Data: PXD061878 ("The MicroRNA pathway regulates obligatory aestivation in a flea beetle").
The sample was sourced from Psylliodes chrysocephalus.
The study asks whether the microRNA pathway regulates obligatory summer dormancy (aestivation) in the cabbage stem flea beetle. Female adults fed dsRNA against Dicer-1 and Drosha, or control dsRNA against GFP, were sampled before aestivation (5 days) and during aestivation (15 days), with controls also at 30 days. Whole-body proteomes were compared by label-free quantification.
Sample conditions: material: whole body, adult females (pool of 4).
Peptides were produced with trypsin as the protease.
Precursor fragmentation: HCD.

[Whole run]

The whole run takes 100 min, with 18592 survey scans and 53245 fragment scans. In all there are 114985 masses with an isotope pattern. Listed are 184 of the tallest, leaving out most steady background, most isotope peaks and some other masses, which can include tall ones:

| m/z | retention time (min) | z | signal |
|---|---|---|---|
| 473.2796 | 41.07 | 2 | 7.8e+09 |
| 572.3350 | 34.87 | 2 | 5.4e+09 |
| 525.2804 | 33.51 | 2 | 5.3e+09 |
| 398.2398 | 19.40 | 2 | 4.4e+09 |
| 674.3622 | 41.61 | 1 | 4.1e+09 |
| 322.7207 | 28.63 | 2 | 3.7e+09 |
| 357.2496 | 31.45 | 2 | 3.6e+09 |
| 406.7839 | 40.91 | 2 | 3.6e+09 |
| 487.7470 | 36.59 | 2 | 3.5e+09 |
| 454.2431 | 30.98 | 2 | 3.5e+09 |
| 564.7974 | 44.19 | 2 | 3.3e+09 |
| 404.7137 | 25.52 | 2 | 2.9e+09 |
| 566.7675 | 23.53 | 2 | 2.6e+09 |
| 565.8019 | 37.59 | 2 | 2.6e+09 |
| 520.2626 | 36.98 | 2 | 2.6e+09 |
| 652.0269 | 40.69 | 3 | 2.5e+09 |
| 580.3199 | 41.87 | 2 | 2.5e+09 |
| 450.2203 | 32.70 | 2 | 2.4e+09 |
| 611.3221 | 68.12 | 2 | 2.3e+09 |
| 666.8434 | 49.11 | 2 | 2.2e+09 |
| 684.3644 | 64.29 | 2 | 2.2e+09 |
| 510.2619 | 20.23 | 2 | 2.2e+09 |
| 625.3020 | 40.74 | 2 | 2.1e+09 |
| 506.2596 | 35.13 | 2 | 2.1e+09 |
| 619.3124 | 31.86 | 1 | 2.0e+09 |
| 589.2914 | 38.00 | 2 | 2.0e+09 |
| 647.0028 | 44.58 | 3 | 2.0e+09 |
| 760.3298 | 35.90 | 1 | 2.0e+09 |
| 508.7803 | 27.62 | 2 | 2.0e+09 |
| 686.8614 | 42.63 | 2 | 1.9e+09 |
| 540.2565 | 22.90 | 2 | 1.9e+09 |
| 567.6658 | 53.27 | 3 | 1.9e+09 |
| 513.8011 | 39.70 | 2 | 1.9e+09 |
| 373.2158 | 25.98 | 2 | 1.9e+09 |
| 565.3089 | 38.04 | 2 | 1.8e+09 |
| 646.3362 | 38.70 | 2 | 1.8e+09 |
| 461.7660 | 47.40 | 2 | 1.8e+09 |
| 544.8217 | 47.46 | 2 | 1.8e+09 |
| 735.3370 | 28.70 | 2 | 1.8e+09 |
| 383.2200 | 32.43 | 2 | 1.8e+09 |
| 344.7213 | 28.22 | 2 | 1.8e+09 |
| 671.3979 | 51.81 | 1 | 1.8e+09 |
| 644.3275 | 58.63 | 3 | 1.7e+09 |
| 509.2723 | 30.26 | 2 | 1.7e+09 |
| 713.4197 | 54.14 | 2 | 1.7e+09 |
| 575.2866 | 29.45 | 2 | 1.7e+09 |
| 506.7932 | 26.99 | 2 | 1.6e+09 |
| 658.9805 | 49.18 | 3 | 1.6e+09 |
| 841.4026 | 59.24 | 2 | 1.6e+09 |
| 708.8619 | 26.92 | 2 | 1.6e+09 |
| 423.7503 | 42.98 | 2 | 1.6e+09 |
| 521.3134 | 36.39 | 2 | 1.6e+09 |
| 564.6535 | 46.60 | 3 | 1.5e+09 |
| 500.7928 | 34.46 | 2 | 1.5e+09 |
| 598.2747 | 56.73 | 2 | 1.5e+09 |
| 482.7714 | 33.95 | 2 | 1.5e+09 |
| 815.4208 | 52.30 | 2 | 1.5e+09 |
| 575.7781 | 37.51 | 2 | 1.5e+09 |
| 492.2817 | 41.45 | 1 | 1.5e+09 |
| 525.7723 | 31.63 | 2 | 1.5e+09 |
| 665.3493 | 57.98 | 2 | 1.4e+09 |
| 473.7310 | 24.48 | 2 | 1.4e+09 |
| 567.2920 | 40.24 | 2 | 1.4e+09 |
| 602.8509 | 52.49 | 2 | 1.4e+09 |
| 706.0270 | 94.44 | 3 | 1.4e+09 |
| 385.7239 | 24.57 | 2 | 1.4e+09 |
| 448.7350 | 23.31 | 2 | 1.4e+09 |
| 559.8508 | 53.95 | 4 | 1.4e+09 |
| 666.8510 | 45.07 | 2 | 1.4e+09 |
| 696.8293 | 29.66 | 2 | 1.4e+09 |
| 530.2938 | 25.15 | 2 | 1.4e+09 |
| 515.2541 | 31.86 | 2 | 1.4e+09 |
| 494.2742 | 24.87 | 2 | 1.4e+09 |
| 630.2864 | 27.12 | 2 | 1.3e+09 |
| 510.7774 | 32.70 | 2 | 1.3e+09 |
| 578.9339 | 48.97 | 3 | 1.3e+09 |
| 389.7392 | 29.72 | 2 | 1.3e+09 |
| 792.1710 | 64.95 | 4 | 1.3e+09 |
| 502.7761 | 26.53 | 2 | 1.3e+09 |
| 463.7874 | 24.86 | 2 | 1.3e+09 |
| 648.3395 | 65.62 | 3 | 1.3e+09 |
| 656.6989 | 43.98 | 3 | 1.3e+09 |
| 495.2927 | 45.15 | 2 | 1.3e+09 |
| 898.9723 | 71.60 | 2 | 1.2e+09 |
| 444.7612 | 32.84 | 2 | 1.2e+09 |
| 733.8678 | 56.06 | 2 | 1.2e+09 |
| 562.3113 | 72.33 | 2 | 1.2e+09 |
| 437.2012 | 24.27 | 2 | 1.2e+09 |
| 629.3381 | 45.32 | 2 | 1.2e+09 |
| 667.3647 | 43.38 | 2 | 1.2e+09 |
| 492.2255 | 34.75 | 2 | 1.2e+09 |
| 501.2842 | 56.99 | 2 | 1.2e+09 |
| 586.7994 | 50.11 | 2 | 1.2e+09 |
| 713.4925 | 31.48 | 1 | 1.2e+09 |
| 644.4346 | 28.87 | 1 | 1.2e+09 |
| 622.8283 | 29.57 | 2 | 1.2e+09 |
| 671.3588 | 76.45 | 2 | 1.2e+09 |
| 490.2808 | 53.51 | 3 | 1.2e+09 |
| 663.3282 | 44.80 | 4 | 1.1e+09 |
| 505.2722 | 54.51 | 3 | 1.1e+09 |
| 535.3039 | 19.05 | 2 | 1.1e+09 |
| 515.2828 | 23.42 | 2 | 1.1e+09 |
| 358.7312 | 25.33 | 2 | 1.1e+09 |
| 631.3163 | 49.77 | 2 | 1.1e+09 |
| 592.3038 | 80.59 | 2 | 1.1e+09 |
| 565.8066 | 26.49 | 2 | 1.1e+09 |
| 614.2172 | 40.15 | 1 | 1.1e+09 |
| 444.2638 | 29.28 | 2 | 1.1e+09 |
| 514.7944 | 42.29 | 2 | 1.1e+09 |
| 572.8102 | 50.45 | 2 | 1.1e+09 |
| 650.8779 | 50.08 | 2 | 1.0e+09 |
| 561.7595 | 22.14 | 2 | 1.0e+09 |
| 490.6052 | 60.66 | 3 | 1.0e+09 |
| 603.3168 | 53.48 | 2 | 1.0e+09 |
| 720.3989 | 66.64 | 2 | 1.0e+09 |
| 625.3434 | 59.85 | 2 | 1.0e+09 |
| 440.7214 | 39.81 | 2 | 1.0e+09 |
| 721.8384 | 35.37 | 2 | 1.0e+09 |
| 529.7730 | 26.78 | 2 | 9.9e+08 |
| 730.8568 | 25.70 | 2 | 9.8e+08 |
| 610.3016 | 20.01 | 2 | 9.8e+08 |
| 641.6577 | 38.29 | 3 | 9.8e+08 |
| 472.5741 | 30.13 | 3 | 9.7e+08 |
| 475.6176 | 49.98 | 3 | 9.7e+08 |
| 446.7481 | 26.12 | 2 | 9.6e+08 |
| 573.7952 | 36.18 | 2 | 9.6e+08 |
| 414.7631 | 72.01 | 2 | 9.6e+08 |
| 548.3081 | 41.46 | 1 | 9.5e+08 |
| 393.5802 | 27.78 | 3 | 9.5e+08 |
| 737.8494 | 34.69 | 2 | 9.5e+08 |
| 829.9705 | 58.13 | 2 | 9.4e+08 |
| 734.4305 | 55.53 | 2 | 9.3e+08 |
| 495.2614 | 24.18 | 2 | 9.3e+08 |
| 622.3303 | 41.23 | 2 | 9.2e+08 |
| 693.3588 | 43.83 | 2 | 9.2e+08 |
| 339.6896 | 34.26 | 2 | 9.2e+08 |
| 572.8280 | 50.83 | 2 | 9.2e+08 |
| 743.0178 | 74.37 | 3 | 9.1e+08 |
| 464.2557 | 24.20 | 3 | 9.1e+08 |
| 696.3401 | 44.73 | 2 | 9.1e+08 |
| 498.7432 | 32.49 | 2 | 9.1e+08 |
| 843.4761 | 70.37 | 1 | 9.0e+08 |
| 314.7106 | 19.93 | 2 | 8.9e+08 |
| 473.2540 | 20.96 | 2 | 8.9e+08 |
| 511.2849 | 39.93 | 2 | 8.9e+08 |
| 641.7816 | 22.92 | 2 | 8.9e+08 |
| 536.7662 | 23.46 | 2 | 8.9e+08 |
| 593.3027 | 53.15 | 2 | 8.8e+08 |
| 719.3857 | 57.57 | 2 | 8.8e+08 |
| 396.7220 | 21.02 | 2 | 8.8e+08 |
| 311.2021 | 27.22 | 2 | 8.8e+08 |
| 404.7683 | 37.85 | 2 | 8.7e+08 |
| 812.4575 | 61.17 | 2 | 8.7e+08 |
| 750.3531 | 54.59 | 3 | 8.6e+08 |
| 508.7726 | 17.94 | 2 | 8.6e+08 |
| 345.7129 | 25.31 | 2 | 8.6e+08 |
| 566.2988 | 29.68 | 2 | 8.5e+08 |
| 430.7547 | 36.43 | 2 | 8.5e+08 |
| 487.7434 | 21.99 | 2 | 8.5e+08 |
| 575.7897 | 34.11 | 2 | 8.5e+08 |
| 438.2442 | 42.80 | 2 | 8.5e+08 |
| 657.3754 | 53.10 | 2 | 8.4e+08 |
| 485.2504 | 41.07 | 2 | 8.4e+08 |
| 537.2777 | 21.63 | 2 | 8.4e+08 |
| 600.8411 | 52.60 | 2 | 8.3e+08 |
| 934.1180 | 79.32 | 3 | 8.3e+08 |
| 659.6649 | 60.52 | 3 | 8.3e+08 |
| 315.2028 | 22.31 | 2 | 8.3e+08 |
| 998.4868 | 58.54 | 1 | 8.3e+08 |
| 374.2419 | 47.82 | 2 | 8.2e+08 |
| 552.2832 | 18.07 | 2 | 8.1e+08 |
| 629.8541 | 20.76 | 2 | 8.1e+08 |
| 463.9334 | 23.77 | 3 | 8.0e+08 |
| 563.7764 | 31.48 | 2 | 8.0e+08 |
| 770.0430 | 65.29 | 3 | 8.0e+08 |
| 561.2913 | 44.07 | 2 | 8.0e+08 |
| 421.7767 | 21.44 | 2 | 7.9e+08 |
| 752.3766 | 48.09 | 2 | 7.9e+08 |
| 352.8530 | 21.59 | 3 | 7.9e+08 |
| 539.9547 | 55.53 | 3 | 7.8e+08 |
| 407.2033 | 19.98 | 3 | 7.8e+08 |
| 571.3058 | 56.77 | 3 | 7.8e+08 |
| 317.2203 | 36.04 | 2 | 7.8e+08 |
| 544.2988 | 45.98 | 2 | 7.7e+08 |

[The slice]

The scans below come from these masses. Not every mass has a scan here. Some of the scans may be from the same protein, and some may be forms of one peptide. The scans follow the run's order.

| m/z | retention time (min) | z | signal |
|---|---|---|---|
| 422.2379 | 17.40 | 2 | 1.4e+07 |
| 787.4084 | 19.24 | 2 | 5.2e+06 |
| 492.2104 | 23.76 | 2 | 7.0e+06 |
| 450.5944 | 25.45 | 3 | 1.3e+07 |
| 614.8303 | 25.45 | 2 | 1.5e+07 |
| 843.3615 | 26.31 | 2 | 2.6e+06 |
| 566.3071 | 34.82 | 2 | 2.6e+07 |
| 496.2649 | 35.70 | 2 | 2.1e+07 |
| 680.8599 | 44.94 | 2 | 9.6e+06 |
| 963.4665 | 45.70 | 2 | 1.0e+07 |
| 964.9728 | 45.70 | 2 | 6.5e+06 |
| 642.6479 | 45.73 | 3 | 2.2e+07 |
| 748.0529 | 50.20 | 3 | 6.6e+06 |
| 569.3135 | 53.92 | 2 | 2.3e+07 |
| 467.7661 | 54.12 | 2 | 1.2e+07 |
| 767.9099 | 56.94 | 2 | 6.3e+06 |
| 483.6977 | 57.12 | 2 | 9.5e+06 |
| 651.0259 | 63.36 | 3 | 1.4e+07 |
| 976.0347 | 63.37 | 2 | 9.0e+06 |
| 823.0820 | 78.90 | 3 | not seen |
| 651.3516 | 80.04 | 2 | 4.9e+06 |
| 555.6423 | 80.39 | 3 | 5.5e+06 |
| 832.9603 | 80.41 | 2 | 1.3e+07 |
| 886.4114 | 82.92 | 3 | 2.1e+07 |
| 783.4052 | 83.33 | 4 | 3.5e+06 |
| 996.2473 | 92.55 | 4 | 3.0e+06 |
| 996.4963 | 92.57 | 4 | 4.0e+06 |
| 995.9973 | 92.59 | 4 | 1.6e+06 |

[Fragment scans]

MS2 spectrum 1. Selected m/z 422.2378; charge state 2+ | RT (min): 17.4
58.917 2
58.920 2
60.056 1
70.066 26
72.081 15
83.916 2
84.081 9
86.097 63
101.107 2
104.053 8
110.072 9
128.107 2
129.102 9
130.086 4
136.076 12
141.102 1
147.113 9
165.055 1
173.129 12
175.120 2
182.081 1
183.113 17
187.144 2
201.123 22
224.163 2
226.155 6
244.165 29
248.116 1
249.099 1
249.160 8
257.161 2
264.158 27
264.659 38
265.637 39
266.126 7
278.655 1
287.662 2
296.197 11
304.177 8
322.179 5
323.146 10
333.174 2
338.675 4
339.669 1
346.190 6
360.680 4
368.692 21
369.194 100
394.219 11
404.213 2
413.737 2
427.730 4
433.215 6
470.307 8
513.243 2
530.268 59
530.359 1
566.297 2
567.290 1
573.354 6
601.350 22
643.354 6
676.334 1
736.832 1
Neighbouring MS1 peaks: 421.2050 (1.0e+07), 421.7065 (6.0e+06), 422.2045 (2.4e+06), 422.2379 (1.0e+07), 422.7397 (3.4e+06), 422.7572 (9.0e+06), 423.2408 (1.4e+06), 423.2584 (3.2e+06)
ID: VTIPSGNR, good
Protein: Uncharacterized protein (PSYICH_LOCUS15750, A0A9P0GN27)
Marked peaks: [(70.066, "imm. P"), (72.081, "imm. V"), (86.097, "imm. L/I"), (173.129, "a2"), (175.120, "y1"), (183.113, "b2-H2O"), (201.123, "b2"), (265.637, "y5++"), (296.197, "b3-H2O"), (322.179, "y6++"), (433.215, "y4"), (513.243, "y5-NH3"), (530.268, "y5"), (643.354, "y6")]

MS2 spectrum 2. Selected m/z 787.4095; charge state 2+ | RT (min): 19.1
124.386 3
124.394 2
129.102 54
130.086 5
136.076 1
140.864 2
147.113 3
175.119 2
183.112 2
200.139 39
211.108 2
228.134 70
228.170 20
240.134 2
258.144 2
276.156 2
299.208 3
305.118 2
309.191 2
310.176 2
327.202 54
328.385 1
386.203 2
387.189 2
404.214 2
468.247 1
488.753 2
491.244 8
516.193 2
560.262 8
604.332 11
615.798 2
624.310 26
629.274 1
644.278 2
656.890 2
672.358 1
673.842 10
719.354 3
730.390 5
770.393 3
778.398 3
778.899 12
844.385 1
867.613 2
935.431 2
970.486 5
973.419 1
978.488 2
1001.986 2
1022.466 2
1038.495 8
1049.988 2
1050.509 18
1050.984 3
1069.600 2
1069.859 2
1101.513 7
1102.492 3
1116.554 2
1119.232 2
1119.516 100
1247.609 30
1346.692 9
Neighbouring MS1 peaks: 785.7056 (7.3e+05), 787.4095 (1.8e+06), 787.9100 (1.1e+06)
ID: NLVKPSSEDLSQEK, firm
Protein: Proteasome subunit beta type (PSYICH_LOCUS8368, A0A9P0GCL9)
Marked peaks: [(129.102, "y1-H2O"), (130.086, "y1-NH3"), (147.113, "y1"), (200.139, "a2"), (211.108, "b2-NH3"), (228.134, "b2"), (228.170, "internal VK"), (258.144, "y2-H2O"), (276.156, "y2"), (299.208, "a3"), (309.191, "b3-H2O"), (310.176, "b3-NH3"), (327.202, "b3"), (386.203, "y3-H2O"), (387.189, "y3-NH3"), (404.214, "y3"), (491.244, "y4"), (516.193, "internal PSSED"), (560.262, "y10++"), (604.332, "y5"), (615.798, "y11-NH3++"), (624.310, "y11++"), (629.274, "internal PSSEDL"), (673.842, "y12++"), (719.354, "y6"), (730.390, "y13++"), (778.398, "parent-H2O++"), (778.899, "parent-NH3++"), (935.431, "y8"), (970.486, "b9"), (1022.466, "y9"), (1101.513, "y10-H2O"), (1102.492, "y10-NH3"), (1119.516, "y10"), (1247.609, "y11"), (1346.692, "y12")]

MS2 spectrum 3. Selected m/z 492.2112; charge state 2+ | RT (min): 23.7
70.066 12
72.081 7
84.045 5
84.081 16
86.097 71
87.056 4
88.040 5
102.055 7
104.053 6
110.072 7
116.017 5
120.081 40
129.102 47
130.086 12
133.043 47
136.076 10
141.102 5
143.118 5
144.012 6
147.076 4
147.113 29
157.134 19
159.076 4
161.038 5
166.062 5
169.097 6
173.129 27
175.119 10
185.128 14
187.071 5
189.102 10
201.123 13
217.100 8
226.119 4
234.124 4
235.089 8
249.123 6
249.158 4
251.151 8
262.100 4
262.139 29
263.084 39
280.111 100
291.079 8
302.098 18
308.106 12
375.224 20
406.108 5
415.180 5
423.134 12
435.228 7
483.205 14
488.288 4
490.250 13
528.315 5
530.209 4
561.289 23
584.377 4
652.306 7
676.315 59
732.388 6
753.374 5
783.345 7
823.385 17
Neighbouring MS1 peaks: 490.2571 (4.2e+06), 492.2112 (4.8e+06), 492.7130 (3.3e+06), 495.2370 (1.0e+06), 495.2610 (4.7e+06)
ID: C(+57.02)FDADLDK, firm
Protein: Uncharacterized protein (PSYICH_LOCUS15750, A0A9P0GN27)
Marked peaks: [(84.081, "imm. K-NH3"), (86.097, "imm. L/I"), (88.040, "imm. D"), (120.081, "imm. F"), (129.102, "y1-H2O"), (130.086, "y1-NH3"), (133.043, "a1"), (147.113, "y1"), (159.076, "internal DA-CO"), (187.071, "internal DA"), (262.139, "y2"), (280.111, "a2"), (302.098, "internal DAD"), (308.106, "b2"), (375.224, "y3"), (415.180, "internal DADL"), (423.134, "b3"), (483.205, "parent-H2O++"), (490.250, "y4"), (561.289, "y5"), (676.315, "y6"), (823.385, "y7")]

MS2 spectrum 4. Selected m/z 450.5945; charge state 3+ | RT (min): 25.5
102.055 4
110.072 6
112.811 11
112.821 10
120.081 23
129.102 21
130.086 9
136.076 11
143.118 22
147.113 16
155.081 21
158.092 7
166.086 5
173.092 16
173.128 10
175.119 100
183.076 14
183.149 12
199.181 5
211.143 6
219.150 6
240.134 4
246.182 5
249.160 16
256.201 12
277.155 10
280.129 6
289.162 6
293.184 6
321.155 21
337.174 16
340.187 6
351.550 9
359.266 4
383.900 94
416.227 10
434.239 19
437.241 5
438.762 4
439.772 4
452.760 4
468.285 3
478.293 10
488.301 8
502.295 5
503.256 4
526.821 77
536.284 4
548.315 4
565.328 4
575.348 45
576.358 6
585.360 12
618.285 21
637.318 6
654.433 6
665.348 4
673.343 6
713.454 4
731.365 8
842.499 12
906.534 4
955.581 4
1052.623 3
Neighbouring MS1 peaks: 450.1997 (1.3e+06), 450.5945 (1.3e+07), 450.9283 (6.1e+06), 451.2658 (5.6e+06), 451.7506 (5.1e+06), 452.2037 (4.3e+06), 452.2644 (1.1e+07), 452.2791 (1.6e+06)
ID: EAPPLEKPEIVK, firm
Protein: 40S ribosomal protein S15 (PSYICH_LOCUS1967, A0A9P0G803)
Marked peaks: [(102.055, "a1"), (129.102, "y1-H2O"), (130.086, "y1-NH3"), (147.113, "y1"), (173.092, "a2"), (183.076, "b2-H2O"), (246.182, "y2"), (280.129, "b3-H2O"), (293.184, "y5++"), (340.187, "internal PLE"), (351.550, "y9+++"), (359.266, "y3"), (383.900, "y10+++"), (437.241, "internal PPLE"), (468.285, "internal PLEK"), (478.293, "y8++"), (526.821, "y9++"), (575.348, "y10++"), (585.360, "y5"), (637.318, "b6"), (713.454, "y6"), (842.499, "y7"), (955.581, "y8"), (1052.623, "y9")]

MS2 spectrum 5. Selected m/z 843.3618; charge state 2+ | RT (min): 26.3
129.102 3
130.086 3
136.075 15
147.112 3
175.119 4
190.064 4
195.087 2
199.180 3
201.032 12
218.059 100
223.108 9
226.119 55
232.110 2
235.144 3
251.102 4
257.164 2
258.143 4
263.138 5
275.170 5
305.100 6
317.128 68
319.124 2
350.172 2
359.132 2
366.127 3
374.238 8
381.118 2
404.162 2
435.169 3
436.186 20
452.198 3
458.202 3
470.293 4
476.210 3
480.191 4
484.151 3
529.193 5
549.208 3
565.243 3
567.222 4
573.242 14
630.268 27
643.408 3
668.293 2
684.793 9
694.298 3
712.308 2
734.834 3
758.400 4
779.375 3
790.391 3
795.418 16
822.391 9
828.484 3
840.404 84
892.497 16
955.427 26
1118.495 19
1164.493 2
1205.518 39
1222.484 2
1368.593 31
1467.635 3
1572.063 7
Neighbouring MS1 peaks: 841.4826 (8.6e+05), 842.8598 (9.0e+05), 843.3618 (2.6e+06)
ID: GC(+57.02)VYSYDPIGHC(+57.02)EK with an M+1 precursor, firm
Protein: Proteasome subunit beta type (PSYICH_LOCUS8368, A0A9P0GCL9)
Marked peaks: [(129.102, "y1-H2O"), (130.086, "y1-NH3"), (136.075, "imm. Y"), (147.112, "y1"), (190.064, "a2"), (195.087, "internal GH"), (218.059, "b2"), (223.108, "internal YS-CO"), (235.144, "internal VY-CO"), (251.102, "internal YS"), (258.143, "y2-H2O"), (263.138, "internal VY"), (317.128, "b3"), (350.172, "internal VYS"), (366.127, "internal SYD"), (436.186, "y3"), (452.198, "a4"), (480.191, "b4"), (529.193, "internal YSYD"), (549.208, "b5-H2O"), (567.222, "b5"), (573.242, "y4"), (630.268, "y5"), (684.793, "y11++"), (694.298, "internal PIGHC(+57.02)E"), (822.391, "y7-H2O"), (840.404, "y7"), (955.427, "y8"), (1118.495, "y9"), (1205.518, "y10"), (1368.593, "y11")]

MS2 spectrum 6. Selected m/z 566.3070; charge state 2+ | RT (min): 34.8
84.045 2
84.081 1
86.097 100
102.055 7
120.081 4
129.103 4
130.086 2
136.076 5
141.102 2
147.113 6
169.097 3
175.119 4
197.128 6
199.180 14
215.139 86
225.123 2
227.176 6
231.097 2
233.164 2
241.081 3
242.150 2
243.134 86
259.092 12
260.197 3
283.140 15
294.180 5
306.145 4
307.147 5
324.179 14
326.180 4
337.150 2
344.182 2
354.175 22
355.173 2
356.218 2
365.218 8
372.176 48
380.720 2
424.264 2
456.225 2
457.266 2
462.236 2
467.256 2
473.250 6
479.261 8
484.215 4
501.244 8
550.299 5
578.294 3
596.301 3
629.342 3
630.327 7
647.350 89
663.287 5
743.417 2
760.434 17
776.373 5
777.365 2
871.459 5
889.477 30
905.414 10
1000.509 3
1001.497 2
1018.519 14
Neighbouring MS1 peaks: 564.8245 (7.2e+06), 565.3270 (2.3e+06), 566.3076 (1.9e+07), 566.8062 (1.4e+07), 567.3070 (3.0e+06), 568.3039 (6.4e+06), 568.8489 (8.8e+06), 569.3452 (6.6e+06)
ID: IEELPANAFK, firm
Protein: Uncharacterized protein (PSYICH_LOCUS15750, A0A9P0GN27)
Marked peaks: [(84.045, "imm. E-H2O"), (84.081, "imm. K-NH3"), (86.097, "imm. L/I"), (102.055, "imm. E"), (120.081, "imm. F"), (129.103, "y1-H2O"), (130.086, "y1-NH3"), (141.102, "internal PA-CO"), (147.113, "y1"), (169.097, "internal PA"), (215.139, "a2"), (225.123, "b2-H2O"), (231.097, "internal EE-CO"), (241.081, "internal EE-H2O"), (243.134, "b2"), (259.092, "internal EE"), (283.140, "internal PAN"), (294.180, "y2"), (324.179, "y6++"), (344.182, "a3"), (354.175, "internal PANA"), (365.218, "y3"), (372.176, "b3"), (380.720, "y7++"), (462.236, "y4-NH3"), (479.261, "y4"), (501.244, "internal PANAF"), (550.299, "y5"), (630.327, "y6-NH3"), (647.350, "y6"), (760.434, "y7"), (871.459, "y8-H2O"), (889.477, "y8"), (1000.509, "y9-H2O"), (1001.497, "y9-NH3"), (1018.519, "y9")]
Looks chimeric with: IIELGNAMDR/2 at m/z 566.30, with y1 175.119, b2 227.176, b3 356.218, y6 663.287, y7 776.373, y8 905.414

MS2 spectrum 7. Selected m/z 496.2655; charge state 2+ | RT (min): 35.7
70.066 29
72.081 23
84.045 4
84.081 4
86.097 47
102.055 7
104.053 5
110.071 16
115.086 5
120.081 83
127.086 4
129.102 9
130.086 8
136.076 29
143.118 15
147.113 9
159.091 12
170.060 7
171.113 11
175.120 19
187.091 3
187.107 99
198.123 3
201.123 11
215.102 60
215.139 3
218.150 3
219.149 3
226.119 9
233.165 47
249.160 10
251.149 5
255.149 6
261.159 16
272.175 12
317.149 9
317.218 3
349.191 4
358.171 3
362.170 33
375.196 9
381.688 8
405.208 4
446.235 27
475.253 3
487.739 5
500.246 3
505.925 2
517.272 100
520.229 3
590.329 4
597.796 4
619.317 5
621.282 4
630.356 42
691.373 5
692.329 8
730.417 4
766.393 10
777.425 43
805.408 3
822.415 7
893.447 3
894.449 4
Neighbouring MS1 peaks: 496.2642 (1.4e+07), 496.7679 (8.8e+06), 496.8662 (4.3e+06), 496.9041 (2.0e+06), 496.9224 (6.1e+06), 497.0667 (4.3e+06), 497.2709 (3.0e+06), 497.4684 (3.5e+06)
ID: DVFIAAAER, firm
Protein: Proteasome subunit beta type (PSYICH_LOCUS8368, A0A9P0GCL9)
Marked peaks: [(72.081, "imm. V"), (84.045, "imm. E-H2O"), (86.097, "imm. L/I"), (102.055, "imm. E"), (120.081, "imm. F"), (175.120, "y1"), (187.107, "a2"), (215.102, "b2"), (233.165, "internal FI-CO"), (261.159, "internal FI"), (358.171, "y3-NH3"), (362.170, "b3"), (375.196, "y3"), (446.235, "y4"), (475.253, "b4"), (500.246, "y5-NH3"), (517.272, "y5"), (630.356, "y6"), (777.425, "y7")]

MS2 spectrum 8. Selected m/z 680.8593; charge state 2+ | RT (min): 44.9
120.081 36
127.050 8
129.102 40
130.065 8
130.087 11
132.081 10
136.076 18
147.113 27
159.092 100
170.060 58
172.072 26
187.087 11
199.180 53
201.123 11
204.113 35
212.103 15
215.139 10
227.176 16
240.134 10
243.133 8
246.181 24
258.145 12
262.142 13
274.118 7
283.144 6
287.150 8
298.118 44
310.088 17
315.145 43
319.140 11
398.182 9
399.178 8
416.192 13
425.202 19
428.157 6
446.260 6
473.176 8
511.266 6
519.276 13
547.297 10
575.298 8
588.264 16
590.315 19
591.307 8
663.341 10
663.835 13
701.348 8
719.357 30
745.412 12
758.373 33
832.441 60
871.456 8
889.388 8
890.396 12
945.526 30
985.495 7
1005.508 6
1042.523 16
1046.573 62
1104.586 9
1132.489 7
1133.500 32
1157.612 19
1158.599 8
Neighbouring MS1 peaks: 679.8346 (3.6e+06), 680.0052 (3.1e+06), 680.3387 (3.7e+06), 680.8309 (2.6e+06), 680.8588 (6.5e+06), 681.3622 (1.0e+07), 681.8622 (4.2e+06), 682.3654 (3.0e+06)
ID: WQTLIEASADVK, firm
Protein: Small ribosomal subunit protein eS1 (PSYICH_LOCUS12057, A0A9P0D2A2)
Marked peaks: [(129.102, "y1-H2O"), (130.087, "y1-NH3"), (147.113, "y1"), (159.092, "imm. W"), (199.180, "internal LI-CO"), (215.139, "internal TL"), (227.176, "internal LI"), (243.133, "internal IE"), (246.181, "y2"), (287.150, "a2"), (298.118, "b2-NH3"), (315.145, "b2"), (398.182, "b3-H2O"), (416.192, "b3"), (511.266, "b4-H2O"), (519.276, "y5"), (590.315, "y6"), (701.348, "y7-H2O"), (719.357, "y7"), (832.441, "y8"), (945.526, "y9"), (1046.573, "y10"), (1157.612, "y11-NH3")]

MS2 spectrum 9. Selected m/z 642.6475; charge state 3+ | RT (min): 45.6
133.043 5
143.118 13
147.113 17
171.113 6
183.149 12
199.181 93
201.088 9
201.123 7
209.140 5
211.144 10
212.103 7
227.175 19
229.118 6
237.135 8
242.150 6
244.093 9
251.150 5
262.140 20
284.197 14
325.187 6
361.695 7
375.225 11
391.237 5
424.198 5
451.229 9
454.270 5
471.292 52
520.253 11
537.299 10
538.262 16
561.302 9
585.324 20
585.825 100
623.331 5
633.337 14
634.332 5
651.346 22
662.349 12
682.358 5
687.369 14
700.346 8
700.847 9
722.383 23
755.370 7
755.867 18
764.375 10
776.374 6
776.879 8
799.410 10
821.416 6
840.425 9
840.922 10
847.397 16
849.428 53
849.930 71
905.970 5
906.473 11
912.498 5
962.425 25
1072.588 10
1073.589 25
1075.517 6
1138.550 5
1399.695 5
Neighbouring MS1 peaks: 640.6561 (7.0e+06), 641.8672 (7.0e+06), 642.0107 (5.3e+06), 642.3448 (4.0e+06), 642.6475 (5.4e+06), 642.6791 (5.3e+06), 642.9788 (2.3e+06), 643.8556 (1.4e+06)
ID: HVDVSLAELDC(+57.02)TDPNLK, firm
Protein: Uncharacterized protein (PSYICH_LOCUS15750, A0A9P0GN27)
Marked peaks: [(133.043, "imm. C(cam)"), (147.113, "y1"), (209.140, "a2"), (237.135, "b2"), (325.187, "internal PNL"), (361.695, "b7++"), (424.198, "y7++"), (451.229, "b4"), (454.270, "y4-NH3"), (471.292, "y4"), (520.253, "b5-H2O"), (538.262, "b5"), (633.337, "b6-H2O"), (651.346, "b6"), (687.369, "y6"), (722.383, "b7"), (847.397, "y7"), (962.425, "y8"), (1075.517, "y9")]

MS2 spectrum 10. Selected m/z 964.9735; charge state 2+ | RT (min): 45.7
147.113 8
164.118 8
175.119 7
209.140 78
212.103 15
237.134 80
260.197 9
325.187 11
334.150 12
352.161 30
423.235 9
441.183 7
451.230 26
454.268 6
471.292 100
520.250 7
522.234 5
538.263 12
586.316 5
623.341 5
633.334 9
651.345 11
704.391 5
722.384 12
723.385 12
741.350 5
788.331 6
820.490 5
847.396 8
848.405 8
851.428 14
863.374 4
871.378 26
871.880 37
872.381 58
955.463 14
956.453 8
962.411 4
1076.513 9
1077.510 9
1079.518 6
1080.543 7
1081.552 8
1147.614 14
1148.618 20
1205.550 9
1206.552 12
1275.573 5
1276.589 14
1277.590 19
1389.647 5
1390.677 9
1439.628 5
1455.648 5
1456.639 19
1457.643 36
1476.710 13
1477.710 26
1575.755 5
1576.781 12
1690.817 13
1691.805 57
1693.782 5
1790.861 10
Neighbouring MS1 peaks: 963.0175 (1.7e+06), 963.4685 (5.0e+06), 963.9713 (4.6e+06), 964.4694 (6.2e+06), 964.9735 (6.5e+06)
ID: HVDVSLAELDC(+57.02)TDPNLK with an M+3 precursor, firm
Protein: Uncharacterized protein (PSYICH_LOCUS15750, A0A9P0GN27)
Marked peaks: [(147.113, "y1"), (209.140, "a2"), (212.103, "internal PN"), (237.134, "b2"), (260.197, "y2"), (325.187, "internal PNL"), (334.150, "b3-H2O"), (352.161, "b3"), (423.235, "a4"), (451.230, "b4"), (454.268, "y4-NH3"), (471.292, "y4"), (520.250, "b5-H2O"), (538.263, "b5"), (586.316, "y5"), (633.334, "b6-H2O"), (651.345, "b6"), (722.384, "b7"), (723.385, "b7 isotope"), (847.396, "y7"), (848.405, "y7 isotope"), (851.428, "b8"), (1455.648, "b13"), (1456.639, "b13 isotope"), (1457.643, "b13 2nd isotope")]

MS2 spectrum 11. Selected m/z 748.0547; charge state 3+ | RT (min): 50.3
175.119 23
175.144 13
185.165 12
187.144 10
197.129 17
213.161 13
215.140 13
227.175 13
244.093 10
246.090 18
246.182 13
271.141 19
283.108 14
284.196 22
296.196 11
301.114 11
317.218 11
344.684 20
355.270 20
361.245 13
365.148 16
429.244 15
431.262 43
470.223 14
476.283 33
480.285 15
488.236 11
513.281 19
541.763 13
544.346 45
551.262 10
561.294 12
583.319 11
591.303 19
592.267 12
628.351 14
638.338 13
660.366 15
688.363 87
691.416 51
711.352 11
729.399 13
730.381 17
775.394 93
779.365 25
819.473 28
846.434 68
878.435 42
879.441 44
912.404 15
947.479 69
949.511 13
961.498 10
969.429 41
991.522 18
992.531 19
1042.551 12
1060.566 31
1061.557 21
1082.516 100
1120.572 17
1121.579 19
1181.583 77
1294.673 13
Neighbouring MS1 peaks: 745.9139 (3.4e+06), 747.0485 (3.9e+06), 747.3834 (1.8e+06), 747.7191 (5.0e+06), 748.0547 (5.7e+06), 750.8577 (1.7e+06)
ID: VIYHPDEDLVLTASPDSTIR with an M+1 precursor, firm
Protein: Pre-mRNA-processing factor 19 (PSYICH_LOCUS15149, A0A9P0DB76)
Marked peaks: [(175.119, "y1"), (185.165, "a2"), (187.144, "internal LT-CO"), (197.129, "internal LT-H2O"), (213.161, "b2"), (215.140, "internal LT"), (344.684, "y6++"), (476.283, "y4"), (513.281, "b4"), (541.763, "b9++"), (591.303, "y5"), (628.351, "y12-NH3++"), (688.363, "y6"), (775.394, "y7"), (846.434, "y8"), (947.479, "y9"), (969.429, "b8"), (1042.551, "y10-H2O"), (1060.566, "y10"), (1082.516, "b9"), (1181.583, "b10"), (1294.673, "b11")]

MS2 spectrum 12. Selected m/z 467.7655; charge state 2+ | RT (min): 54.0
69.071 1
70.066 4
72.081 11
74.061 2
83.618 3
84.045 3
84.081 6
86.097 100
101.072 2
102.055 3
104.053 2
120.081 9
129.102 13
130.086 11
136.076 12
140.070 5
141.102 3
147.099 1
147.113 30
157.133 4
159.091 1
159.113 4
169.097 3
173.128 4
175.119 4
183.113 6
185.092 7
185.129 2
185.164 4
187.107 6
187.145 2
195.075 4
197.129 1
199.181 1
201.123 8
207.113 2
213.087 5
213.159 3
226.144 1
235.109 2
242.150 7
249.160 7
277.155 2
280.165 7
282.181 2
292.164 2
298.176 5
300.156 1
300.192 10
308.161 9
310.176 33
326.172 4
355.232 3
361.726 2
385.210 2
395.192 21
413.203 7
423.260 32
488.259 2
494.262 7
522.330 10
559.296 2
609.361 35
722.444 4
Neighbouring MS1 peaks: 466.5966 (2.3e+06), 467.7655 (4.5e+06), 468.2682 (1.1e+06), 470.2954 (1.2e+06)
ID: (-17.03)-QTISVLYK, firm
Protein: Uncharacterized protein (PSYICH_LOCUS15750, A0A9P0GN27)
Marked peaks: [(72.081, "imm. V"), (74.061, "imm. T"), (84.045, "a1"), (84.081, "imm. K-NH3"), (86.097, "imm. L/I"), (101.072, "imm. Q"), (129.102, "y1-H2O"), (130.086, "y1-NH3"), (136.076, "imm. Y"), (147.113, "y1"), (159.113, "internal SV-CO"), (169.097, "internal SV-H2O"), (173.128, "internal IS-CO"), (183.113, "internal IS-H2O"), (185.092, "a2"), (185.164, "internal VL-CO"), (187.107, "internal SV"), (195.075, "b2-H2O"), (201.123, "internal IS"), (213.087, "b2"), (213.159, "internal VL"), (249.160, "internal LY-CO"), (277.155, "internal LY"), (282.181, "internal ISV-H2O"), (292.164, "y2-H2O"), (298.176, "a3"), (300.192, "internal ISV"), (308.161, "b3-H2O"), (310.176, "y2"), (326.172, "b3"), (361.726, "y6++"), (385.210, "a4"), (395.192, "b4-H2O"), (413.203, "b4"), (423.260, "y3"), (494.262, "b5-H2O"), (522.330, "y4"), (609.361, "y5"), (722.444, "y6")]

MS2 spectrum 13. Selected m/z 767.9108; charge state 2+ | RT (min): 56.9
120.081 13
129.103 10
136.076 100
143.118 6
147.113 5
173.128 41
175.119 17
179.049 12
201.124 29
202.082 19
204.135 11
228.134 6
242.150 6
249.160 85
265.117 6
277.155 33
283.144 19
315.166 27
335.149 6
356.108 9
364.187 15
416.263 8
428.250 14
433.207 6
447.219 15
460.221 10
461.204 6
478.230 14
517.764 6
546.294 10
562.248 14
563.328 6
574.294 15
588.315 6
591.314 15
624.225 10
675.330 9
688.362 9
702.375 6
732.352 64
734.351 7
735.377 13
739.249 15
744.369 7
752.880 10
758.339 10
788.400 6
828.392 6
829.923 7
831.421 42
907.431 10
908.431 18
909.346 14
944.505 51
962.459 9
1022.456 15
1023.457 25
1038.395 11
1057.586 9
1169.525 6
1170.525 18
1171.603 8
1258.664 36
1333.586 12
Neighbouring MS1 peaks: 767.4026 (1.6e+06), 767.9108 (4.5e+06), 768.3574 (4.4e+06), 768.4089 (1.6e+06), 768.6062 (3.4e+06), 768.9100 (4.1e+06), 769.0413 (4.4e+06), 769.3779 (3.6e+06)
ID: YISNILVGLDNEGK, firm
Protein: Proteasome subunit beta type (PSYICH_LOCUS8368, A0A9P0GCL9)
Marked peaks: [(129.103, "y1-H2O"), (136.076, "imm. Y"), (147.113, "y1"), (173.128, "internal IS-CO"), (201.124, "internal IS"), (202.082, "internal SN"), (204.135, "y2"), (228.134, "internal NI"), (249.160, "a2"), (277.155, "b2"), (315.166, "y3-H2O"), (364.187, "b3"), (428.250, "internal ISNI"), (447.219, "y4"), (460.221, "b4-H2O"), (461.204, "b4-NH3"), (478.230, "b4"), (562.248, "y5"), (591.314, "b5"), (675.330, "y6"), (732.352, "y7"), (831.421, "y8"), (944.505, "y9"), (1057.586, "y10"), (1258.664, "y12")]

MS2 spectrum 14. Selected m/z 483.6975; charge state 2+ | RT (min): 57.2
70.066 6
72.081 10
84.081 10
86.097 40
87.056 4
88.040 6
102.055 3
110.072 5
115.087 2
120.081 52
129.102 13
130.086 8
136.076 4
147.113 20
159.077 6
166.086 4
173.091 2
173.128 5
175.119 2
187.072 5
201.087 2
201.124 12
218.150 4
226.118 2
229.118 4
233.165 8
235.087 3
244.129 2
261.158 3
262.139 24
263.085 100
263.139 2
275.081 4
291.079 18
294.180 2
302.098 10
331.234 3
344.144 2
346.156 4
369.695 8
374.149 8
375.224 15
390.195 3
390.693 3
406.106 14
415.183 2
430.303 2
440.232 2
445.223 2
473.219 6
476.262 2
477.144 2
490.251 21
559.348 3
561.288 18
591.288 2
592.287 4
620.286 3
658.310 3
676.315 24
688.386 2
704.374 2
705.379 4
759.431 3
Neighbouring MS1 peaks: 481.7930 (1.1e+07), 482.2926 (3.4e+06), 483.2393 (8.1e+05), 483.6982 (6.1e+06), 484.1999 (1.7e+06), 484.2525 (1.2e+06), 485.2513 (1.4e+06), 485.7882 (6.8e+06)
Compared with scan 3, this peptide measures about 17.03 Da lighter. Shared peaks include that scan's y1, y2, y3, y4, y5 and y6. Moved by the same mass: that scan's b2 to 291.079, b3 to 406.106.
ID: C(+39.99)FDADLDK, fair
Protein: Uncharacterized protein (PSYICH_LOCUS15750, A0A9P0GN27), if the peptide is right
Marked peaks: [(84.081, "imm. K-NH3"), (86.097, "imm. L/I"), (88.040, "imm. D"), (120.081, "imm. F"), (129.102, "y1-H2O"), (130.086, "y1-NH3"), (147.113, "y1"), (159.077, "internal DA-CO"), (187.072, "internal DA"), (201.124, "internal DL-CO"), (229.118, "internal DL"), (244.129, "y2-H2O"), (262.139, "y2"), (263.085, "a2"), (291.079, "b2"), (302.098, "internal DAD"), (344.144, "internal DLD"), (375.224, "y3"), (406.106, "b3"), (415.183, "internal DADL"), (477.144, "b4"), (490.251, "y4"), (561.288, "y5"), (658.310, "y6-H2O"), (676.315, "y6")]

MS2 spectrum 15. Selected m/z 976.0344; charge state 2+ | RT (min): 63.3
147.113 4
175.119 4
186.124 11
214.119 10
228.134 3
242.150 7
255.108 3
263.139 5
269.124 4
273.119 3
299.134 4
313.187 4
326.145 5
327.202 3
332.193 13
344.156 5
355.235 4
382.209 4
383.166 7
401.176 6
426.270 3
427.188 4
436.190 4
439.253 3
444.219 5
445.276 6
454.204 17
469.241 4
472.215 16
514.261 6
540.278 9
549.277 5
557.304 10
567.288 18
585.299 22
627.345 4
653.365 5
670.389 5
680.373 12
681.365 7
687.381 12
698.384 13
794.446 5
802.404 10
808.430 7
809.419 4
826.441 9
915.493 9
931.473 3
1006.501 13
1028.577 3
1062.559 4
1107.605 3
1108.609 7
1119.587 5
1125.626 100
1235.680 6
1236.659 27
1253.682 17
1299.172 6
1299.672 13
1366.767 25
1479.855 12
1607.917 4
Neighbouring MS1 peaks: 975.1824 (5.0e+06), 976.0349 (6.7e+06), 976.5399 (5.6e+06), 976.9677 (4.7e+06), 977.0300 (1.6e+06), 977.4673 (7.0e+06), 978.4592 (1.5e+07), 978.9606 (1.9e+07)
ID: AGGSAGALLQPLLDNQIGQK, firm
Protein: Proteasome subunit beta type (PSYICH_LOCUS8368, A0A9P0GCL9)
Marked peaks: [(147.113, "y1"), (242.150, "internal LQ"), (255.108, "b4-H2O"), (273.119, "b4"), (313.187, "internal AGAL"), (326.145, "b5-H2O"), (332.193, "y3"), (344.156, "b5"), (355.235, "internal LLQ"), (383.166, "b6-H2O"), (401.176, "b6"), (426.270, "internal ALLQ"), (439.253, "internal PLLD"), (444.219, "a7"), (445.276, "y4"), (454.204, "b7-H2O"), (472.215, "b7"), (557.304, "a8"), (567.288, "b8-H2O"), (585.299, "b8"), (627.345, "y11++"), (670.389, "a9"), (680.373, "b9-H2O"), (687.381, "y6"), (698.384, "b9"), (802.404, "y7"), (808.430, "b10-H2O"), (809.419, "b10-NH3"), (826.441, "b10"), (915.493, "y8"), (1028.577, "y9"), (1107.605, "y10-H2O"), (1108.609, "y10-NH3"), (1125.626, "y10"), (1235.680, "y11-H2O"), (1236.659, "y11-NH3"), (1253.682, "y11"), (1366.767, "y12"), (1479.855, "y13"), (1607.917, "y15")]

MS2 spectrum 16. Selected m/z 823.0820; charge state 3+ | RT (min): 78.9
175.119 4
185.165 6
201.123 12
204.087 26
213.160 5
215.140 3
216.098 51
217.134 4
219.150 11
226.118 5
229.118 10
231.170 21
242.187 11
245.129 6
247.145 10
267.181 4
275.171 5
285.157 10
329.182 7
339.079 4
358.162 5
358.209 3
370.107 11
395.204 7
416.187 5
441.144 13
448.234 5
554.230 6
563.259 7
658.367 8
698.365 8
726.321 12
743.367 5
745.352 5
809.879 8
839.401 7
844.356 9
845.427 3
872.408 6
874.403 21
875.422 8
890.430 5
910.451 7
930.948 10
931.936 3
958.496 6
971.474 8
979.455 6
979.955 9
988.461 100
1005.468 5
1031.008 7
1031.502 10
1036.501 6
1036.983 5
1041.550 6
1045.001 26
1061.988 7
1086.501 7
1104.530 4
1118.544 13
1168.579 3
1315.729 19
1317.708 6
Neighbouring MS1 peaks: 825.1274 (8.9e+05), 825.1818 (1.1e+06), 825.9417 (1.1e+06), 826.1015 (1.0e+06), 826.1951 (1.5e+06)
ID: LKQEEDEVDKQFEELDIFVI with an M+1 precursor, firm
Protein: Uncharacterized protein (PSYICH_LOCUS15750, A0A9P0GN27)
Marked peaks: [(201.123, "internal EV-CO"), (213.160, "y2-H2O"), (219.150, "internal FV-CO"), (229.118, "internal EV"), (231.170, "y2"), (242.187, "b2"), (247.145, "internal FV"), (358.162, "internal ELD"), (726.321, "b6-NH3"), (743.367, "b6"), (745.352, "b12++"), (809.879, "b13++"), (872.408, "b7"), (874.403, "b14++"), (930.948, "b15++"), (971.474, "b8"), (979.455, "b16-H2O++"), (979.955, "b16-NH3++"), (988.461, "b16++"), (1036.501, "b17-NH3++"), (1045.001, "b17++"), (1086.501, "b9"), (1104.530, "y18-NH3++"), (1118.544, "b18++"), (1168.579, "y19-NH3++")]

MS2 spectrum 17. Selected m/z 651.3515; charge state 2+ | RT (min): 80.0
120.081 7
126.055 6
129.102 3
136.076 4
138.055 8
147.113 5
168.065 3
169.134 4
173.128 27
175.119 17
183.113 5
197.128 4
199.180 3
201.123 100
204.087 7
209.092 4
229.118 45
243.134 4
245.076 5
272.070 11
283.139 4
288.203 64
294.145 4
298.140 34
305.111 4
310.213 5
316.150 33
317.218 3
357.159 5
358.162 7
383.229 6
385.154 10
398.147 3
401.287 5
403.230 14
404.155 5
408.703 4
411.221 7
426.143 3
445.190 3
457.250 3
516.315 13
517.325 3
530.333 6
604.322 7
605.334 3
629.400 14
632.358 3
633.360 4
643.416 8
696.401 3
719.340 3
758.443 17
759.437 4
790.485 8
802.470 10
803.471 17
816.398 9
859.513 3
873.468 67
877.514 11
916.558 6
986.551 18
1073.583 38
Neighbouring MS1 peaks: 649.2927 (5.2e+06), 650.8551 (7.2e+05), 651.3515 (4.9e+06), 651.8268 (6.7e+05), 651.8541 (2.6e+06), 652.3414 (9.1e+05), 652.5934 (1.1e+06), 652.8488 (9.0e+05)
ID: DLSIDELIDIR, firm
Protein: Pre-mRNA-processing factor 19 (PSYICH_LOCUS15149, A0A9P0DB76)
Marked peaks: [(175.119, "y1"), (201.123, "a2"), (229.118, "b2"), (243.134, "internal EL"), (245.076, "internal DE"), (288.203, "y2"), (298.140, "b3-H2O"), (316.150, "b3"), (358.162, "internal IDE"), (403.230, "y3"), (411.221, "b4-H2O"), (445.190, "internal SIDE"), (516.315, "y4"), (629.400, "y5"), (758.443, "y6"), (873.468, "y7"), (986.551, "y8"), (1073.583, "y9")]

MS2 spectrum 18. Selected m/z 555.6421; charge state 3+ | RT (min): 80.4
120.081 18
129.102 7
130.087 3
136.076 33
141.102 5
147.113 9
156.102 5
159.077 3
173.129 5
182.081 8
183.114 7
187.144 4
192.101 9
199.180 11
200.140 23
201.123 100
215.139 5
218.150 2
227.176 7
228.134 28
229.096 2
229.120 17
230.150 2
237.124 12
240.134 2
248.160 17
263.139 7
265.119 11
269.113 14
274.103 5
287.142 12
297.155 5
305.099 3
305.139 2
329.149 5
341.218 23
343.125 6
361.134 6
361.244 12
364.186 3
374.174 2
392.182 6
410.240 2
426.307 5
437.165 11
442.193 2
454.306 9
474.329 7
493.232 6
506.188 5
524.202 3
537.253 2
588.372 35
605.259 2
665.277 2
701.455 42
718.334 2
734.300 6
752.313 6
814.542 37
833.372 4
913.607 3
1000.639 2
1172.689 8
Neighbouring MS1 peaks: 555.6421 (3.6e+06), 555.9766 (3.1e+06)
ID: DIYTGDSVLINIITK, firm
Protein: Proteasome subunit beta type (PSYICH_LOCUS8368, A0A9P0GCL9)
Marked peaks: [(129.102, "y1-H2O"), (130.087, "y1-NH3"), (136.076, "imm. Y"), (147.113, "y1"), (159.077, "internal TG"), (187.144, "internal IT-CO"), (199.180, "internal LI-CO"), (200.140, "internal IN-CO"), (201.123, "a2"), (215.139, "internal IT"), (227.176, "internal LI"), (228.134, "internal IN"), (229.120, "b2"), (230.150, "y2-H2O"), (237.124, "internal YT-CO"), (248.160, "y2"), (265.119, "internal YT"), (274.103, "internal TGD"), (341.218, "internal LIN"), (361.134, "internal TGDS"), (361.244, "y3"), (364.186, "a3"), (374.174, "b3-H2O"), (392.182, "b3"), (437.165, "internal YTGD"), (454.306, "internal LINI"), (474.329, "y4"), (493.232, "b4"), (588.372, "y5"), (665.277, "b6"), (701.455, "y6"), (734.300, "b7-H2O"), (752.313, "b7"), (814.542, "y7"), (833.372, "b8-H2O"), (913.607, "y8"), (1000.639, "y9"), (1172.689, "y11")]

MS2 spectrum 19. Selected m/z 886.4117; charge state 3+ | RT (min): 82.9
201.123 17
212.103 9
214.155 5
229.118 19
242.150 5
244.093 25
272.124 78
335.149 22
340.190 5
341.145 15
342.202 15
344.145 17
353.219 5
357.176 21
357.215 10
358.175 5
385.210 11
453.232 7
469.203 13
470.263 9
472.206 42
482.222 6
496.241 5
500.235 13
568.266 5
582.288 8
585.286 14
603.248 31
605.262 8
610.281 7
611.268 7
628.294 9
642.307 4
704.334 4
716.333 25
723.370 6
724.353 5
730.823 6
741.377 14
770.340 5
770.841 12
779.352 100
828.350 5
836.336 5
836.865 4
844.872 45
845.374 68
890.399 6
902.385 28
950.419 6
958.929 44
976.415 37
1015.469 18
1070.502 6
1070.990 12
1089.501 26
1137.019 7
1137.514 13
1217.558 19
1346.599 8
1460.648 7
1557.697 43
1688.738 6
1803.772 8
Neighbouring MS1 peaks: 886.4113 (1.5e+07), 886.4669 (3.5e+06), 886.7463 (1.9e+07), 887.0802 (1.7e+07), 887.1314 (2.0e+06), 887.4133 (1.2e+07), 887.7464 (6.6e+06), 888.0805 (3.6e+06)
ID: GVDLDQLLDMPNEQLMELMHC(+57.02)R, firm
Protein: 40S ribosomal protein S15 (PSYICH_LOCUS1967, A0A9P0G803)
Marked peaks: [(201.123, "internal DL-CO"), (212.103, "internal PN"), (214.155, "internal QL-CO"), (229.118, "internal DL"), (242.150, "internal QL"), (244.093, "internal DQ"), (272.124, "b3"), (335.149, "y2"), (341.145, "internal PNE"), (342.202, "internal LLD"), (344.145, "internal DLD"), (357.176, "internal LDQ"), (357.215, "a4"), (385.210, "b4"), (469.203, "internal PNEQ"), (470.263, "internal LDQL"), (472.206, "y3"), (482.222, "b5-H2O"), (500.235, "b5"), (582.288, "internal PNEQL"), (603.248, "y4"), (610.281, "b6-H2O"), (611.268, "b6-NH3"), (628.294, "b6"), (716.333, "y5"), (723.370, "b7-H2O"), (724.353, "b7-NH3"), (730.823, "y11++"), (741.377, "b7"), (770.340, "y12-H2O++"), (770.841, "y12-NH3++"), (779.352, "y12++"), (828.350, "y6-NH3"), (844.872, "y13++"), (845.374, "y6"), (902.385, "y14++"), (950.419, "y15-NH3++"), (958.929, "y15++"), (976.415, "y7"), (1015.469, "y16++"), (1070.502, "y17-H2O++"), (1070.990, "y17-NH3++"), (1089.501, "y8"), (1137.019, "y18++"), (1137.514, "y18++ isotope"), (1217.558, "y9"), (1346.599, "y10"), (1460.648, "y11"), (1557.697, "y12"), (1688.738, "y13"), (1803.772, "y14")]

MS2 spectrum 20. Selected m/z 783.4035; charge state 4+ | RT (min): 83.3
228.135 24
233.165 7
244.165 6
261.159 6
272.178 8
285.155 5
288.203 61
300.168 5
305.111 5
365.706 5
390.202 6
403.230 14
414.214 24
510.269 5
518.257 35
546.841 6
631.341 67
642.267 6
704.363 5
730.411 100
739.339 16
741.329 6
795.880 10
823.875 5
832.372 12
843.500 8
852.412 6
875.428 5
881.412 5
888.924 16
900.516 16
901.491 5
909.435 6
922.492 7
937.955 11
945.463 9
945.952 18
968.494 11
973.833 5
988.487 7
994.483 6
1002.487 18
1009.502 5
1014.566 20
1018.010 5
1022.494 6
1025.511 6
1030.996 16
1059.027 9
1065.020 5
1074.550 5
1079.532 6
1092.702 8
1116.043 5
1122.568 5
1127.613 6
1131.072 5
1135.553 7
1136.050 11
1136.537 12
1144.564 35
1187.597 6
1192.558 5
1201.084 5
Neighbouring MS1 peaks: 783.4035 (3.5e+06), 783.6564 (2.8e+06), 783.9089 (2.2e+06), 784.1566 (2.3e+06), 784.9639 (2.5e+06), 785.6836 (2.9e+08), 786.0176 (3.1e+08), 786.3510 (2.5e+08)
ID: NLWLDNNLLHEFHEDLLNGIVIDDLR, firm
Protein: Uncharacterized protein (PSYICH_LOCUS15750, A0A9P0GN27)
Marked peaks: [(228.135, "b2"), (285.155, "internal LNG"), (288.203, "y2"), (365.706, "y6++"), (403.230, "y3"), (414.214, "b3"), (510.269, "b4-NH3"), (518.257, "y4"), (631.341, "y5"), (730.411, "y6"), (739.339, "b6-NH3"), (843.500, "y7"), (900.516, "y8"), (945.952, "b15++"), (968.494, "y24+++"), (1002.487, "b16++"), (1009.502, "y17-NH3++"), (1014.566, "y9"), (1018.010, "y17++"), (1059.027, "b17++"), (1074.550, "y18++"), (1116.043, "b18++"), (1135.553, "b19-H2O++"), (1136.050, "b19-NH3++"), (1144.564, "b19++")]

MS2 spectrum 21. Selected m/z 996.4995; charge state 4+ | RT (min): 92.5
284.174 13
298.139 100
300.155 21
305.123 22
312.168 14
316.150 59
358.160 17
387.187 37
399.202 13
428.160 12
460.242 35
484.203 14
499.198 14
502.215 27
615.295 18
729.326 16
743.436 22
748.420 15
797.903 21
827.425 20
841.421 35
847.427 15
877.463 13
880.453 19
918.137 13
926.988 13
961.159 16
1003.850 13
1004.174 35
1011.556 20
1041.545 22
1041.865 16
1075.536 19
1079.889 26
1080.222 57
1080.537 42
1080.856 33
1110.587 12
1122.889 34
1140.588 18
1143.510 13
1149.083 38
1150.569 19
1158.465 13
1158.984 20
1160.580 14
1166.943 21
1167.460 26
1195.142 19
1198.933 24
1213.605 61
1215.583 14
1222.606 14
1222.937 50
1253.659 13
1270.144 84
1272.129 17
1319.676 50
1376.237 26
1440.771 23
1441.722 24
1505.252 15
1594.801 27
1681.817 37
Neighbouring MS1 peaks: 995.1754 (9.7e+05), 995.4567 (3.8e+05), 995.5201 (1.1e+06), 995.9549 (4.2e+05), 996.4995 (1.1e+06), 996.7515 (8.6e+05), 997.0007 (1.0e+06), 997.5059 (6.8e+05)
ID: DSLADLEDLEELVIEFC(+57.02)HVEEIRPEAISNVPMLR with an M+2 precursor, firm
Protein: Uncharacterized protein (PSYICH_LOCUS15750, A0A9P0GN27)
Marked peaks: [(298.139, "b3-H2O"), (300.155, "internal LAD"), (316.150, "b3"), (358.160, "internal DLE"), (387.187, "b4"), (484.203, "b5-H2O"), (502.215, "b5"), (615.295, "b6"), (748.420, "y13++"), (877.463, "y15++"), (926.988, "y16++"), (1003.850, "y25+++"), (1041.545, "y26+++"), (1075.536, "y18++"), (1079.889, "y27+++"), (1080.222, "y27+++ isotope"), (1122.889, "b29+++"), (1140.588, "y19-NH3++"), (1149.083, "y19++"), (1160.580, "y29+++"), (1198.933, "y30+++"), (1213.605, "y20++"), (1222.606, "y31+++"), (1222.937, "y31+++ isotope"), (1270.144, "y21++"), (1319.676, "y22++"), (1376.237, "y23++"), (1505.252, "y25++")]

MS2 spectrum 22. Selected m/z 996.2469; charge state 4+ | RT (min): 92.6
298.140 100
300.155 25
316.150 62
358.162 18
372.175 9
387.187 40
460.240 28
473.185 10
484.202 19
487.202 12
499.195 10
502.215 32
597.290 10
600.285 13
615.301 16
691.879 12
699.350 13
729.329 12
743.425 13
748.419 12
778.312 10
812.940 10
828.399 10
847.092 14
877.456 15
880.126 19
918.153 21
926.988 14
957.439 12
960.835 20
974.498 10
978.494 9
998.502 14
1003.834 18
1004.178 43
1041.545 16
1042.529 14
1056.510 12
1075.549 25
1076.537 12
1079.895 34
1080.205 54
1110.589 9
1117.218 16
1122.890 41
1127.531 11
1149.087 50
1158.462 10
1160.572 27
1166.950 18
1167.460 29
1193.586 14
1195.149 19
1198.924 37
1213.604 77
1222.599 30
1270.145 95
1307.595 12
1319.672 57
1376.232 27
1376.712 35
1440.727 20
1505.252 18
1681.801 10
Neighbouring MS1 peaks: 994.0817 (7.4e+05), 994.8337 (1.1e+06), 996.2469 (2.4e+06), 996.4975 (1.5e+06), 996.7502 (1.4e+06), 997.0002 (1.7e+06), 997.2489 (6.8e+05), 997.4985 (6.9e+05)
ID: DSLADLEDLEELVIEFC(+57.02)HVEEIRPEAISNVPMLR with an M+1 precursor, firm
Protein: Uncharacterized protein (PSYICH_LOCUS15750, A0A9P0GN27)
Marked peaks: [(298.140, "b3-H2O"), (300.155, "internal LAD"), (316.150, "b3"), (358.162, "internal DLE"), (372.175, "internal LEE"), (387.187, "b4"), (473.185, "internal DLED"), (484.202, "b5-H2O"), (487.202, "internal EDLE"), (502.215, "b5"), (597.290, "b6-H2O"), (615.301, "b6"), (691.879, "y12++"), (748.419, "y13++"), (812.940, "y14++"), (847.092, "y21+++"), (877.456, "y15++"), (880.126, "y22+++"), (926.988, "y16++"), (960.835, "y24+++"), (1003.834, "y25+++"), (1041.545, "y26+++"), (1075.549, "y18++"), (1079.895, "y27+++"), (1122.890, "b29+++"), (1149.087, "y19++"), (1160.572, "y29+++"), (1198.924, "y30+++"), (1213.604, "y20++"), (1222.599, "y31+++"), (1270.145, "y21++"), (1319.672, "y22++"), (1376.232, "y23++"), (1440.727, "y24++"), (1505.252, "y25++")]

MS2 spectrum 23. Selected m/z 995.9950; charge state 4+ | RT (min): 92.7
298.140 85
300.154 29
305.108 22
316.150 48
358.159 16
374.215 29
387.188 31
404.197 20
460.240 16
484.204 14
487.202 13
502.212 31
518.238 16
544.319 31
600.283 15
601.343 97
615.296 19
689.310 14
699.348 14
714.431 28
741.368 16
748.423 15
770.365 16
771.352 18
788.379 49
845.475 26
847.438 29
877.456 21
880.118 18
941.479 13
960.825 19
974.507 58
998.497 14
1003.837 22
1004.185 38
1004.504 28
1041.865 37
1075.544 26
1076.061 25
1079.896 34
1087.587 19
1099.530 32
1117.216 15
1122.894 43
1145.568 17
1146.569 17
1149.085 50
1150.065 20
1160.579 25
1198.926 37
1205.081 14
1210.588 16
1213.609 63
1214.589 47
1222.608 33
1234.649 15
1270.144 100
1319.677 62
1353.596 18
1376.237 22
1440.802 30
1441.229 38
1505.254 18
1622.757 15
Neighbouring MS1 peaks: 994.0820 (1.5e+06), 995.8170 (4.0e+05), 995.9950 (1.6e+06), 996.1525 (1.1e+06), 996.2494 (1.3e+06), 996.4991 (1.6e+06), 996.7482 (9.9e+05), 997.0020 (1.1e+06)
ID: DSLADLEDLEELVIEFC(+57.02)HVEEIRPEAISNVPMLR, good
Protein: Uncharacterized protein (PSYICH_LOCUS15750, A0A9P0GN27)
Marked peaks: [(298.140, "b3-H2O"), (300.154, "internal LAD"), (316.150, "b3"), (358.159, "internal DLE"), (387.188, "b4"), (484.204, "b5-H2O"), (487.202, "internal EDLE"), (502.212, "b5"), (615.296, "b6"), (748.423, "y13++"), (877.456, "y15++"), (880.118, "y22+++"), (960.825, "y24+++"), (1003.837, "y25+++"), (1075.544, "y18++"), (1079.896, "y27+++"), (1149.085, "y19++"), (1160.579, "y29+++"), (1198.926, "y30+++"), (1205.081, "y20-NH3++"), (1213.609, "y20++"), (1222.608, "y31+++"), (1270.144, "y21++"), (1319.677, "y22++"), (1376.237, "y23++"), (1505.254, "y25++")]

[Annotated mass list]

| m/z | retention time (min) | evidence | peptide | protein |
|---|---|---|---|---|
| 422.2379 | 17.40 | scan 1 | VTIPSGNR | Uncharacterized protein (A0A9P0GN27) |
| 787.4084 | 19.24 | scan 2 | NLVKPSSEDLSQEK | Proteasome subunit beta type (A0A9P0GCL9) |
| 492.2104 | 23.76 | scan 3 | C(+57.02)FDADLDK | Uncharacterized protein (A0A9P0GN27) |
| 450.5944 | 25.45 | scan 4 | EAPPLEKPEIVK | 40S ribosomal protein S15 (A0A9P0G803) |
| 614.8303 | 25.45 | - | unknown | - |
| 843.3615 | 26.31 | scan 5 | GC(+57.02)VYSYDPIGHC(+57.02)EK with an M+1 precursor | Proteasome subunit beta type (A0A9P0GCL9) |
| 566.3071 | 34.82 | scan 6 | IEELPANAFK | Uncharacterized protein (A0A9P0GN27) |
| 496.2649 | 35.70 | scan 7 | DVFIAAAER | Proteasome subunit beta type (A0A9P0GCL9) |
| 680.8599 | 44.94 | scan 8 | WQTLIEASADVK | Small ribosomal subunit protein eS1 (A0A9P0D2A2) |
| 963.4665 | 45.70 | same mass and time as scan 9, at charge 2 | HVDVSLAELDC(+57.02)TDPNLK | Uncharacterized protein (A0A9P0GN27) |
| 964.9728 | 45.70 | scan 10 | HVDVSLAELDC(+57.02)TDPNLK with an M+3 precursor | Uncharacterized protein (A0A9P0GN27) |
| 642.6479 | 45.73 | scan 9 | HVDVSLAELDC(+57.02)TDPNLK | Uncharacterized protein (A0A9P0GN27) |
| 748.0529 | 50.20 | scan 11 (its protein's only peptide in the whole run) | VIYHPDEDLVLTASPDSTIR with an M+1 precursor | Pre-mRNA-processing factor 19 (A0A9P0DB76) (rests on one peptide) |
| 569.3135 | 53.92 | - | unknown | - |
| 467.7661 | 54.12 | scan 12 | (-17.03)-QTISVLYK | Uncharacterized protein (A0A9P0GN27) |
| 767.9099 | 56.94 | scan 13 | YISNILVGLDNEGK | Proteasome subunit beta type (A0A9P0GCL9) |
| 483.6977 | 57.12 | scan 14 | C(+39.99)FDADLDK (uncertain) | Uncharacterized protein (A0A9P0GN27), if the peptide is right |
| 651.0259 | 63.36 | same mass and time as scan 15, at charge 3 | AGGSAGALLQPLLDNQIGQK | Proteasome subunit beta type (A0A9P0GCL9) |
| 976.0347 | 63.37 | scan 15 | AGGSAGALLQPLLDNQIGQK | Proteasome subunit beta type (A0A9P0GCL9) |
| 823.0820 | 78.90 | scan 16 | LKQEEDEVDKQFEELDIFVI with an M+1 precursor | Uncharacterized protein (A0A9P0GN27) |
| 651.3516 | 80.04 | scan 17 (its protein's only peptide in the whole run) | DLSIDELIDIR | Pre-mRNA-processing factor 19 (A0A9P0DB76) (rests on one peptide) |
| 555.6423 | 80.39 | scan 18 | DIYTGDSVLINIITK | Proteasome subunit beta type (A0A9P0GCL9) |
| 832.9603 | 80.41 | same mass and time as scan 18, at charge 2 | DIYTGDSVLINIITK | Proteasome subunit beta type (A0A9P0GCL9) |
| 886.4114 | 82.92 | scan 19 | GVDLDQLLDMPNEQLMELMHC(+57.02)R | 40S ribosomal protein S15 (A0A9P0G803) |
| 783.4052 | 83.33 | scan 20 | NLWLDNNLLHEFHEDLLNGIVIDDLR | Uncharacterized protein (A0A9P0GN27) |
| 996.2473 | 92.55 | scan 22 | DSLADLEDLEELVIEFC(+57.02)HVEEIRPEAISNVPMLR with an M+1 precursor | Uncharacterized protein (A0A9P0GN27) |
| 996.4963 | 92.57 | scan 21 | DSLADLEDLEELVIEFC(+57.02)HVEEIRPEAISNVPMLR with an M+2 precursor | Uncharacterized protein (A0A9P0GN27) |
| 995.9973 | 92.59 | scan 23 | DSLADLEDLEELVIEFC(+57.02)HVEEIRPEAISNVPMLR | Uncharacterized protein (A0A9P0GN27) |

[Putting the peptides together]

- Scans 1, 3, 6, 9, 10, 12, 16, 20, 21, 22 and 23: 8 peptides of Uncharacterized protein (PSYICH_LOCUS15750, A0A9P0GN27). These scans cover residues 41-48, 66-107, 187-196, 236-261, 269-276, 307-323 and 337-356 of its 356 residues. Scan 14 may belong here too.
- Scans 2, 5, 7, 13, 15 and 18: 6 peptides of Proteasome subunit beta type (PSYICH_LOCUS8368, A0A9P0GCL9). These scans cover residues 126-153, 158-191 and 198-221 of its 234 residues.
- Scans 4 and 19: 2 peptides of 40S ribosomal protein S15 (PSYICH_LOCUS1967, A0A9P0G803). These scans cover residues 22-43 and 69-80 of its 148 residues.
- Scans 11 and 17: 2 peptides of Pre-mRNA-processing factor 19 (PSYICH_LOCUS15149, A0A9P0DB76). These scans cover residues 46-56 and 267-286 of its 501 residues.